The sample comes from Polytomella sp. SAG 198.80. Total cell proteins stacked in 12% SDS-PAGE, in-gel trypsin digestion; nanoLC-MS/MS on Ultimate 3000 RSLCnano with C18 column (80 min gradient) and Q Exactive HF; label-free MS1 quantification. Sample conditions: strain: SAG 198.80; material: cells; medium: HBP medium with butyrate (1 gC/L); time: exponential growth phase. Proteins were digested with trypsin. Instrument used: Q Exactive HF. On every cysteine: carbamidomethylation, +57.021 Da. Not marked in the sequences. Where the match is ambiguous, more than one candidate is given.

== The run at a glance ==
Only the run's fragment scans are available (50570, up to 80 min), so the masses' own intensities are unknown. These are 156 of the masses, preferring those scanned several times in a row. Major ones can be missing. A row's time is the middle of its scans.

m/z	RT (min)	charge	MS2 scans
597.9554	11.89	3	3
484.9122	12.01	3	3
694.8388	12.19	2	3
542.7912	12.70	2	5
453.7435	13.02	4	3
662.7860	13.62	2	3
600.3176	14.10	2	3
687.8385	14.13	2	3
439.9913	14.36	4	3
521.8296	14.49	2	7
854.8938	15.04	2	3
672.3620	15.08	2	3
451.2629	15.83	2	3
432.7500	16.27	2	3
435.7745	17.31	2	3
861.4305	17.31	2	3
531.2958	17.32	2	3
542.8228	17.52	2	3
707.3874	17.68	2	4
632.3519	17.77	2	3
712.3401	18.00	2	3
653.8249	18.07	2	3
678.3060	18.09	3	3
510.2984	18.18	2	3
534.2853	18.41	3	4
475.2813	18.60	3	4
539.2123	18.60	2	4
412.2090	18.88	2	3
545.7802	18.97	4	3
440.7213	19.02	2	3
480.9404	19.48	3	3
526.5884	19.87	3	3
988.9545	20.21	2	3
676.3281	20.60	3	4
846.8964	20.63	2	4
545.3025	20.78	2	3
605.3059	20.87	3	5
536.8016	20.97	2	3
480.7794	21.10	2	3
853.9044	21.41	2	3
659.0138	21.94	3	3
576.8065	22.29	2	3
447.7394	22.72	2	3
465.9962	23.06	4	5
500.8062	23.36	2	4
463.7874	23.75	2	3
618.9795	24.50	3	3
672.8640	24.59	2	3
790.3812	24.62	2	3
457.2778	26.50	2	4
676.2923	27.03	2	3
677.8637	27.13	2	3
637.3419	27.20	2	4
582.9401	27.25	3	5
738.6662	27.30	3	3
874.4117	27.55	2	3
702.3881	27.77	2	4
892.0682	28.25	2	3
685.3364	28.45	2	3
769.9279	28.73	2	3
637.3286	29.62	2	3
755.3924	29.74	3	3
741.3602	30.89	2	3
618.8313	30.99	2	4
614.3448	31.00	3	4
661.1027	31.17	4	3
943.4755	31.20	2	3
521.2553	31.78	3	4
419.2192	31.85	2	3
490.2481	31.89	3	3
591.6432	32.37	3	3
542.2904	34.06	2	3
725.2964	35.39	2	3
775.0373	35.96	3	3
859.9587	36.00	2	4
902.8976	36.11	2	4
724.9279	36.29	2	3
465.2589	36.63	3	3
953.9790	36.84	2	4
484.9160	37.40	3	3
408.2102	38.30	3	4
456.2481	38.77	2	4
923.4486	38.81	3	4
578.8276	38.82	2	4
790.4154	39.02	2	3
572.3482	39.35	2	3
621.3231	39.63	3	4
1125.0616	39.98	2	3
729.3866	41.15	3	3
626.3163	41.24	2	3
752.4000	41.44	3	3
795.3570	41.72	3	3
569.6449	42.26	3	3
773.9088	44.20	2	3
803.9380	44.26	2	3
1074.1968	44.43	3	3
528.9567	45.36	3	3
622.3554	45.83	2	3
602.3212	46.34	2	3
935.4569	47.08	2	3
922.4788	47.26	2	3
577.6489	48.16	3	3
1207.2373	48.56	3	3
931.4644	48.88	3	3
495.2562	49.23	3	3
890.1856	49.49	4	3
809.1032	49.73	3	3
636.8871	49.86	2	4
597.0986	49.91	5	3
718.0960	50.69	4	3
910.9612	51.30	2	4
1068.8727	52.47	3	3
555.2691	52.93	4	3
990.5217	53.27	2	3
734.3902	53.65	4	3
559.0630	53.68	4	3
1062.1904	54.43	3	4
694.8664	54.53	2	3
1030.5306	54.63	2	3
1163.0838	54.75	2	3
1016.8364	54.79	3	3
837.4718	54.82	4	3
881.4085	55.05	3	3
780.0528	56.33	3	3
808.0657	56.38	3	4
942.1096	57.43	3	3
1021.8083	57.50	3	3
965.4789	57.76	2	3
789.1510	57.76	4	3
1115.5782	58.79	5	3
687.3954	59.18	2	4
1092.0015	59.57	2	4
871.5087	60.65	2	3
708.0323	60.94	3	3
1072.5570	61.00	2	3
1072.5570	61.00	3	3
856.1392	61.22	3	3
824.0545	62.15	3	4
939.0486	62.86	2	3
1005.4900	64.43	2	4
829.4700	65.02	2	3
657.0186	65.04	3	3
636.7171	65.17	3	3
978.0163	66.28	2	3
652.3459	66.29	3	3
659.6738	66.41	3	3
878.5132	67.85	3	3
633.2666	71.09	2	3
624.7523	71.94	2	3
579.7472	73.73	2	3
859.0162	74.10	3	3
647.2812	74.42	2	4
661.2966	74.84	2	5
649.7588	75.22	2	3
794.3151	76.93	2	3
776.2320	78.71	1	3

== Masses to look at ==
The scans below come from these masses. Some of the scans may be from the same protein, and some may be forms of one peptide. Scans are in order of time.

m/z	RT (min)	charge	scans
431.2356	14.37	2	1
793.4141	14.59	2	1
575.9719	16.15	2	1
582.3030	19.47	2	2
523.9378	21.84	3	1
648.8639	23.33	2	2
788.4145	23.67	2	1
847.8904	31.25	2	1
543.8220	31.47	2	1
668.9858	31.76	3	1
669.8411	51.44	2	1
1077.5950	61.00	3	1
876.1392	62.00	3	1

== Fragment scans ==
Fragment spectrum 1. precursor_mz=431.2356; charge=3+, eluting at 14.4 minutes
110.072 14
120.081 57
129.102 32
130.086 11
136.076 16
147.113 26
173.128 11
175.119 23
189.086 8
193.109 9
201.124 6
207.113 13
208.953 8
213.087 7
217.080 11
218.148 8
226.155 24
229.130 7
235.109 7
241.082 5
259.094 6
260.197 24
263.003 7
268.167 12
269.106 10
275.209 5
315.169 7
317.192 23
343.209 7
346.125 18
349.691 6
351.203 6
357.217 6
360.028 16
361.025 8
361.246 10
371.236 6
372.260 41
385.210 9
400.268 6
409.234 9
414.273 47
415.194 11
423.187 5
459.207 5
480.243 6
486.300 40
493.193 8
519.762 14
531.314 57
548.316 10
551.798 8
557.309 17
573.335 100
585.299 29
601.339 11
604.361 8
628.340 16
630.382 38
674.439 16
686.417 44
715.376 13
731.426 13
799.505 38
Sequences that fit:
- FSEELISNPKK	almost certain
Protein: Uncharacterized protein (PPAR00522_LOCUS4464, A0A7S0UTQ1, Polytomella parva)
Peak assignments: 573.335 y5; 120.081 Imm-F; 686.417 y6; 372.260 y3; 486.300 y4; 799.505 y7; 129.102 y1-H2O; 147.113 y1; 346.125 SEE internal; 207.113 a2; 130.086 y1-NH3; 493.193 b4; 315.169 ISN internal; 235.109 b2; 275.209 y2; 459.207 SEEL internal

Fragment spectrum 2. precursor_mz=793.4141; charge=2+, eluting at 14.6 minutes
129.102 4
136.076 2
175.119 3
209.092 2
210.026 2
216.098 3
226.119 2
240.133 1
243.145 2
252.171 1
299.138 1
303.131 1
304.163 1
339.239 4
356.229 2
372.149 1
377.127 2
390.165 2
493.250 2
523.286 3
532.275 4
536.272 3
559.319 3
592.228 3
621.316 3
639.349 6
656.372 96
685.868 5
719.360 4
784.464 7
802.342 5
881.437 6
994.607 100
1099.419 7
Sequences that fit:
- SQSSSDPLKPPSSLR	almost certain
Protein: Uncharacterized protein (PPAR00522_LOCUS4464, A0A7S0UTQ1, Polytomella parva)
Peak assignments: 994.607 y9; 656.372 y6; 784.464 y7; 639.349 y6-NH3; 685.868 y13(2+); 339.239 PLK internal; 216.098 b2; 592.228 b6; 175.119 y1; 559.319 y5; 390.165 b4; 372.149 b4-H2O; 303.131 b3

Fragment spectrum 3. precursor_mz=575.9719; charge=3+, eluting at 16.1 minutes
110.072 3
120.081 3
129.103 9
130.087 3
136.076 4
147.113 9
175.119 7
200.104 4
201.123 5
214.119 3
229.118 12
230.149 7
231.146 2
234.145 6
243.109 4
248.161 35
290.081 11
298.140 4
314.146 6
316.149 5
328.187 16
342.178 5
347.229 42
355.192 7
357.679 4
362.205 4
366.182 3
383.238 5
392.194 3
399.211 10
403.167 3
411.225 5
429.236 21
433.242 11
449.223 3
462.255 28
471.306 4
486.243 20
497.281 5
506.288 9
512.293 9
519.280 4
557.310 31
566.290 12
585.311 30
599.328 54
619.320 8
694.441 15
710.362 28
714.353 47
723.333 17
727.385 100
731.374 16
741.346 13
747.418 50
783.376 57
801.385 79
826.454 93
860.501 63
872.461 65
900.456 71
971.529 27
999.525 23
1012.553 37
Sequences that fit:
- RQSNVESVVQSLHSR	almost certain
Protein: Uncharacterized protein (PPAR00522_LOCUS4464, A0A7S0UTQ1, Polytomella parva)
Peak assignments: 727.385 y6; 826.454 y7; 801.385 b7; 900.456 b8; 872.461 a8; 783.376 b7-H2O; 599.328 y5; 714.353 b6; 1012.553 y9; 585.311 b5; 710.362 y6-NH3; 971.529 a9; 999.525 b9; 486.243 b4; 229.118 VE internal; 399.211 y3; 512.293 y4; 175.119 y1; 355.192 y6-H2O(2+); 316.149 VES internal; 201.123 SL internal; 298.140 VES-H2O internal; 357.679 b6(2+); 110.072 Imm-H; 214.119 NV internal; 392.194 b7-H2O(2+)

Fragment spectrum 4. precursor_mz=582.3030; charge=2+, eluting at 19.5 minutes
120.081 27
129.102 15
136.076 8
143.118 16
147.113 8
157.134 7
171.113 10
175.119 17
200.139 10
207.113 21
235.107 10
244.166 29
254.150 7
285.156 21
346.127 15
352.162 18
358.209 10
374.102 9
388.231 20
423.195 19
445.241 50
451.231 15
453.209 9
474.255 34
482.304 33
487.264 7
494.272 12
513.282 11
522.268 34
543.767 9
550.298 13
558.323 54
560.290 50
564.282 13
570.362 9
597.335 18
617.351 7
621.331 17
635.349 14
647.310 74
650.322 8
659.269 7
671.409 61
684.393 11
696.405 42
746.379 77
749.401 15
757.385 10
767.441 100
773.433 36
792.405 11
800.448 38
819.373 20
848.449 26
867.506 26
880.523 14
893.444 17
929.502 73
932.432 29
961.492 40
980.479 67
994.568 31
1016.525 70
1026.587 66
Compared with scan 1, this peptide measures about 128.09 Da lighter. The peaks in common include that scan's b2 and y1. Shifted by that mass: scan 1's y3 to 244.166 (y2 here), y4 to 358.209 (y3 here), y5 to 445.241 (y4 here), y6 to 558.323 (y5 here), y7 to 671.409 (y6 here).
Sequences that fit:
- FSEELISNPK	almost certain
Protein: Uncharacterized protein (PPAR00522_LOCUS4464, A0A7S0UTQ1, Polytomella parva)
Peak assignments: 1016.525 y9; 671.409 y6; 558.323 y5; 445.241 y4; 800.448 y7; 244.166 y2; 120.081 Imm-F; 207.113 a2; 346.127 SEE internal; 129.102 y1-H2O; 235.107 b2; 358.209 y3; 147.113 y1
Likely also present: GINLAVDHVVK (2+), giving 171.113 b2; 285.156 b3; 597.335 y5; 696.405 y6; 767.441 y7; 880.523 y8; 994.568 y9

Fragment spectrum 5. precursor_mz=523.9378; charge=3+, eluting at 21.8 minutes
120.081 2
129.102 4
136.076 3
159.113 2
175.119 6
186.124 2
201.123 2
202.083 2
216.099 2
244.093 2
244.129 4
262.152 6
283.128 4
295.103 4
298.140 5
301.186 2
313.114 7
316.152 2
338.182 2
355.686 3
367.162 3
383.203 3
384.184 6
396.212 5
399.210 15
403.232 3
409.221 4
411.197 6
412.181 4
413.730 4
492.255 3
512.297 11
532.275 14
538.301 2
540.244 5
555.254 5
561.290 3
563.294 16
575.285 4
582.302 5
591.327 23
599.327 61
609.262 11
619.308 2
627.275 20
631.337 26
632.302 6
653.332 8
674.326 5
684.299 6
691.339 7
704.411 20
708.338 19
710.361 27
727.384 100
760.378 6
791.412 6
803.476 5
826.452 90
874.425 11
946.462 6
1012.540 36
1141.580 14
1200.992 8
Compared with scan 3, this peptide measures about 156.10 Da lighter. Recurring here: scan 3's y1, y3, y4, y5, y6 and y7.
Sequences that fit:
- QSNVESVVQSLHSR	almost certain
Protein: Uncharacterized protein (PPAR00522_LOCUS4464, A0A7S0UTQ1, Polytomella parva)
Peak assignments: 727.384 y6; 826.452 y7; 599.327 y5; 710.361 y6-NH3; 627.275 b6-H2O; 399.210 y3; 512.297 y4; 313.114 b3-NH3; 262.152 y2; 175.119 y1; 411.197 b4-H2O; 582.302 y5-NH3; 298.140 VES-H2O internal; 540.244 b5-H2O; 413.730 y7(2+); 412.181 b4-NH3; 355.686 y6-NH3(2+); 338.182 SLH internal; 316.152 VES internal; 201.123 SL internal; 216.099 b2; 202.083 SN internal

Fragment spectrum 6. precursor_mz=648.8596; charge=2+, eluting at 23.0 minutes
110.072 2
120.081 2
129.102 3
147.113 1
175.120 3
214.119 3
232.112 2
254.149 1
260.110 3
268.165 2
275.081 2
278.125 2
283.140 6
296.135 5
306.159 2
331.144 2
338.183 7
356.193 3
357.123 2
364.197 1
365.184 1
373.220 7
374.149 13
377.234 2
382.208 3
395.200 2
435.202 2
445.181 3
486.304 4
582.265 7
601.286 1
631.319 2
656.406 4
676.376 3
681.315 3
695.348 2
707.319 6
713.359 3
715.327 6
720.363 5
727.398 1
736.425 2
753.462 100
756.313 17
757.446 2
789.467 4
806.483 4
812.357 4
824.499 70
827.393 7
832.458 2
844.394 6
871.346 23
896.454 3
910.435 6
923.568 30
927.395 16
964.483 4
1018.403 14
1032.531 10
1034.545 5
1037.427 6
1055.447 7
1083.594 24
Sequences that fit:
- VNCVAPGIIPTR	almost certain
Protein: Uncharacterized protein (PPAR00522_LOCUS4464, A0A7S0UTQ1, Polytomella parva)
Peak assignments: 753.462 y7; 824.499 y8; 923.568 y9; 1083.594 y10; 374.149 b3; 373.220 y3; 486.304 y4; 806.483 y8-H2O; 656.406 y6; 356.193 y3-NH3; 175.120 y1; 214.119 b2; 275.081 NC internal; 357.123 b3-NH3; 268.165 VAP internal; 331.144 CVA internal; 377.234 y7(2+)

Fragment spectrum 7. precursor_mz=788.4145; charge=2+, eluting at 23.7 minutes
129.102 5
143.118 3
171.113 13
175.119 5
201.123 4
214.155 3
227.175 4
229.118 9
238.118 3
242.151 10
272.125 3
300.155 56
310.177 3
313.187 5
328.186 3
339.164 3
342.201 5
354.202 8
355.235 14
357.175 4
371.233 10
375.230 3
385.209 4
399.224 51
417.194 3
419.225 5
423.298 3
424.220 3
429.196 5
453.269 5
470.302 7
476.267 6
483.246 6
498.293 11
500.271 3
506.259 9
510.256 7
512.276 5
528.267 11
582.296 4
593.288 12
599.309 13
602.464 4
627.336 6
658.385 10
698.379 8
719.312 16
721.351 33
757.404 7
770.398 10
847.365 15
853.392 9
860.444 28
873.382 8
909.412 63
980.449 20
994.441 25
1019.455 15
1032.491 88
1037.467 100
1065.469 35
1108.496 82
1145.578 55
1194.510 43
Sequences that fit:
- LLQLAGAGMGASSGGSAK	almost certain
Protein: Uncharacterized protein (PPAR00522_LOCUS12472, A0A7S0UZZ1, Polytomella parva)
Peak assignments: 1037.467 y13; 1108.496 y14; 909.412 y11; 721.351 y9; 980.449 y12; 1019.455 y13-H2O; 355.235 b3; 593.288 y7; 242.151 LAG internal; 506.259 y6; 129.102 y1-H2O; 419.225 y5; 313.187 QLA internal; 201.123 y2-NH3; 227.175 b2

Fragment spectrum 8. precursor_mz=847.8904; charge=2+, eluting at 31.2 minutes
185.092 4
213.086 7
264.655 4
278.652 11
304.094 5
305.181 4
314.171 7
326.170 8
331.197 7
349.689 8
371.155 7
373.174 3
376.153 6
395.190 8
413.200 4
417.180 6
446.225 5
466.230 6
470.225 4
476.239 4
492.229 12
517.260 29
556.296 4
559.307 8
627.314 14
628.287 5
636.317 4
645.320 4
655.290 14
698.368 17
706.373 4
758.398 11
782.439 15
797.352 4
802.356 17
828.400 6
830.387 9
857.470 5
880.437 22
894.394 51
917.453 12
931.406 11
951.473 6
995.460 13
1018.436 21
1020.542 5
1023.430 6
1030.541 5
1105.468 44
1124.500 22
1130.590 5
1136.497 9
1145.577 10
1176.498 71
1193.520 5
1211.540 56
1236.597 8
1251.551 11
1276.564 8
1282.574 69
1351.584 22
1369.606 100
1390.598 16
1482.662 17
Sequences that fit:
- DPLSASEDSSFLDSPK	almost certain
Protein: Uncharacterized protein (PPAR00522_LOCUS4464, A0A7S0UTQ1, Polytomella parva)
Peak assignments: 1369.606 y13; 1282.574 y12; 1211.540 y11; 1124.500 y10; 1351.584 y13-H2O; 880.437 y8; 995.460 y9; 559.307 y5; 395.190 b4-H2O; 326.170 b3; 314.171 y3-NH3; 213.086 b2; 331.197 y3; 466.230 b5-H2O; 1193.520 y11-H2O; 446.225 y4; 413.200 b4; 185.092 a2; 706.373 y6

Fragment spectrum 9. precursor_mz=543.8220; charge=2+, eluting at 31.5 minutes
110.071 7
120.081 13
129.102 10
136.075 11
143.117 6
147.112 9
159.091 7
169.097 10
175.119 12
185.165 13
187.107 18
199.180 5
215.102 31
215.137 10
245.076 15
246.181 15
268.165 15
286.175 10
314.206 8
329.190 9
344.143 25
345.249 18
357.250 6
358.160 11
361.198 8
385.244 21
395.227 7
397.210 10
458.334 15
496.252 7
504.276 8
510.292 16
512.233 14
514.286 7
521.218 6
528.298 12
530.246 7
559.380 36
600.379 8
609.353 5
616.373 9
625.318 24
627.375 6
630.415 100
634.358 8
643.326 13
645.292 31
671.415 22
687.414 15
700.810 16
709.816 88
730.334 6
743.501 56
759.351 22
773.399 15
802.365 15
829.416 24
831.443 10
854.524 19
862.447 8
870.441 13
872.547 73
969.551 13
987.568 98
Sequences that fit:
- VDELATLVVK	almost certain
Protein: Acyltransferase (PPAR00522_LOCUS7113, A0A7S0YBA9, Polytomella parva)
Peak assignments: 630.415 y6; 987.568 y9; 872.547 y8; 743.501 y7; 559.380 y5; 215.102 b2; 344.143 b3; 385.244 ATLV internal; 187.107 a2; 345.249 y3; 245.076 DE internal; 246.181 y2; 268.165 LAT-H2O internal; 458.334 y4; 969.551 y9-H2O; 358.160 DEL internal; 286.175 LAT internal; 129.102 y1-H2O; 215.137 TL internal; 147.112 y1; 314.206 TLV internal

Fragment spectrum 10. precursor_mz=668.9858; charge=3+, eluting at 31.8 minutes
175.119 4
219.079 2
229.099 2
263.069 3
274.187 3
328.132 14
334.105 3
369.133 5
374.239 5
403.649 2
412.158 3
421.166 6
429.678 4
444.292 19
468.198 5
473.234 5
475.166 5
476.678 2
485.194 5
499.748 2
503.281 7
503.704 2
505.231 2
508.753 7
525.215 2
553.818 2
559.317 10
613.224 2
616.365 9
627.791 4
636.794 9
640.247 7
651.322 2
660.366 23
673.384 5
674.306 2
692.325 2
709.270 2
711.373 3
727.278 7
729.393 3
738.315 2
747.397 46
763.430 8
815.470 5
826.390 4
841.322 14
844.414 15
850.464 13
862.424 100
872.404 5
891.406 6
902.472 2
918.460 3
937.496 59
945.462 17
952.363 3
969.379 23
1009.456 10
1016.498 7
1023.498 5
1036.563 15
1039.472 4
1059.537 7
Sequences that fit:
- ACHVGDSNQVSSFIEGAVK	almost certain
Protein: Uncharacterized protein (PPAR00522_LOCUS4464, A0A7S0UTQ1, Polytomella parva)
Peak assignments: 937.496 y9; 969.379 b9; 1036.563 y10; 841.322 b8; 850.464 y8; 616.365 y6; 763.430 y7; 640.247 b6; 727.278 b7; 503.281 y5; 421.166 b8(2+); 369.133 b3; 374.239 y4; 468.198 b4; 485.194 b9(2+); 412.158 b8-H2O(2+); 952.363 b9-NH3; 476.678 b9-NH3(2+); 709.270 b7-H2O

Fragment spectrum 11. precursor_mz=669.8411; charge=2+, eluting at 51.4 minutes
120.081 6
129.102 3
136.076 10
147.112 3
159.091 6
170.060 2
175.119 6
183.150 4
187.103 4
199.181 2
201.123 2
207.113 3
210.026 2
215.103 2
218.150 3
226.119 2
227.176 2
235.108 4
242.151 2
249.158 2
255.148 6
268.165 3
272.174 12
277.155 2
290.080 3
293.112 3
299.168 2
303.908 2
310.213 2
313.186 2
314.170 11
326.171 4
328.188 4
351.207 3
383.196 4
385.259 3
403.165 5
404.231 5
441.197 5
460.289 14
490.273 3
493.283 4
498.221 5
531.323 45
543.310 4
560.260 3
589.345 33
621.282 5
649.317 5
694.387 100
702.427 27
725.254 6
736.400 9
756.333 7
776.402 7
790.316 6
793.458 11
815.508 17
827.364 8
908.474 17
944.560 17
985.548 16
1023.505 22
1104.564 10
Sequences that fit:
- AYCELLGFLPR	highly likely
Protein: Uncharacterized protein (PPAR00522_LOCUS12472, A0A7S0UZZ1, Polytomella parva)
Peak assignments: 589.345 y5; 702.427 y6; 815.508 y7; 944.560 y8; 272.174 y2; 136.076 Imm-Y; 175.119 y1; 255.148 y2-NH3; 120.081 Imm-F; 403.165 CEL internal; 235.108 b2; 207.113 a2; 385.259 y3

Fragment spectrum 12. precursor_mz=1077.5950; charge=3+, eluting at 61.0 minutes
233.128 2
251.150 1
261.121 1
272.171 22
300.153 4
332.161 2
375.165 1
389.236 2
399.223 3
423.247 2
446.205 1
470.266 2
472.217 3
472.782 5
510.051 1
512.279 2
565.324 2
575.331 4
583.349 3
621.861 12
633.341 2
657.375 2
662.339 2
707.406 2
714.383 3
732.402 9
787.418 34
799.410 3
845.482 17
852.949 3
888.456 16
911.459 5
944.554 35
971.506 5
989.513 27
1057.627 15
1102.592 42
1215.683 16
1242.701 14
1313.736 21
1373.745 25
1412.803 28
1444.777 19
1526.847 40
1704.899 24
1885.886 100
Sequences that fit:
- IHGPIDVLVLNAAVNPYAGTLLTTPDSVIEK	almost certain
Protein: Uncharacterized protein (PPAR00522_LOCUS4464, A0A7S0UTQ1, Polytomella parva)
Peak assignments: 1102.592 y10; 1526.847 b15; 944.554 b9; 787.418 y7; 1412.803 b14; 989.513 y9; 1373.745 y13; 1704.899 y16; 1313.736 b13; 1444.777 y14; 845.482 b8; 888.456 y8; 1215.683 y11; 1057.627 b10; 1242.701 b12; 621.861 b12(2+); 732.402 b7; 971.506 y9-H2O; 472.782 b9(2+); 575.331 y5; 300.153 TTP internal; 852.949 y16(2+); 714.383 b7-H2O; 657.375 b13(2+); 633.341 b6; 389.236 y3; 233.128 PY-CO internal; 423.247 b8(2+); 332.161 PYA internal; 375.165 NPY internal; 261.121 PY internal; 251.150 b2

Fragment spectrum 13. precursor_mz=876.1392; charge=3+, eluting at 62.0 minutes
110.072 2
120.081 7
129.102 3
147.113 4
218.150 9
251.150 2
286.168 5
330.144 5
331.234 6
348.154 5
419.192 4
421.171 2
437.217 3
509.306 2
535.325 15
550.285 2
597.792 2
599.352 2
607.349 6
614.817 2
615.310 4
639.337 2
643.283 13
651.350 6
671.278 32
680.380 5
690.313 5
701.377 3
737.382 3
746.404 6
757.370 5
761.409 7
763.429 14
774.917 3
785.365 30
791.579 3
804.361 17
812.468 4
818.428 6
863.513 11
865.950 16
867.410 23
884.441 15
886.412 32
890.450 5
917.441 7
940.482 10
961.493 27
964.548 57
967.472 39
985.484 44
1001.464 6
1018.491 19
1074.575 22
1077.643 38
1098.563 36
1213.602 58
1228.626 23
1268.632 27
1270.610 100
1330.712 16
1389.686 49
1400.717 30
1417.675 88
Sequences that fit:
- TALLGLTAALSSELGPLTINNNNNSK	about even
Protein: Uncharacterized protein (PPAR00522_LOCUS4464, A0A7S0UTQ1, Polytomella parva), if the peptide is right
Peak assignments: 1268.632 y12-NH3; 1228.626 y11; 1018.491 y9; 804.361 y7; 917.441 y8; 1001.464 y9-NH3; 690.313 y6; 147.113 y1; 129.102 y1-H2O; 614.817 y11(2+)

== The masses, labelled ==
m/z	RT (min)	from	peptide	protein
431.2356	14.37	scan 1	FSEELISNPKK	Uncharacterized protein (A0A7S0UTQ1)
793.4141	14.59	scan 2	SQSSSDPLKPPSSLR	Uncharacterized protein (A0A7S0UTQ1)
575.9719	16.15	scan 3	RQSNVESVVQSLHSR	Uncharacterized protein (A0A7S0UTQ1)
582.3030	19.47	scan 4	FSEELISNPK	Uncharacterized protein (A0A7S0UTQ1)
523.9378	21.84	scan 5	QSNVESVVQSLHSR	Uncharacterized protein (A0A7S0UTQ1)
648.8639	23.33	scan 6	VNCVAPGIIPTR	Uncharacterized protein (A0A7S0UTQ1)
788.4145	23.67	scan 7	LLQLAGAGMGASSGGSAK	Uncharacterized protein (A0A7S0UZZ1)
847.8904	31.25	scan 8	DPLSASEDSSFLDSPK	Uncharacterized protein (A0A7S0UTQ1)
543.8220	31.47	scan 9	VDELATLVVK	Acyltransferase (A0A7S0YBA9)
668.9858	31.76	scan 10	ACHVGDSNQVSSFIEGAVK	Uncharacterized protein (A0A7S0UTQ1)
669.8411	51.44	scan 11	AYCELLGFLPR	Uncharacterized protein (A0A7S0UZZ1)
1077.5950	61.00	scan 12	IHGPIDVLVLNAAVNPYAGTLLTTPDSVIEK	Uncharacterized protein (A0A7S0UTQ1)
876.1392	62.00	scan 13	TALLGLTAALSSELGPLTINNNNNSK (uncertain)	Uncharacterized protein (A0A7S0UTQ1), if the peptide is right

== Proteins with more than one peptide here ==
- Scans 1, 2, 3, 4, 5, 6, 8, 10 and 12: 9 peptides of Uncharacterized protein (PPAR00522_LOCUS4464, A0A7S0UTQ1, Polytomella parva). These scans cover residues 50-64, 72-121, 149-163, 175-190 and 262-284 of its 333 residues. Scan 13 may belong here too.
- Scans 7 and 11: 2 peptides of Uncharacterized protein (PPAR00522_LOCUS12472, A0A7S0UZZ1, Polytomella parva). These scans cover residues 41-51 and 87-104 of its 113 residues.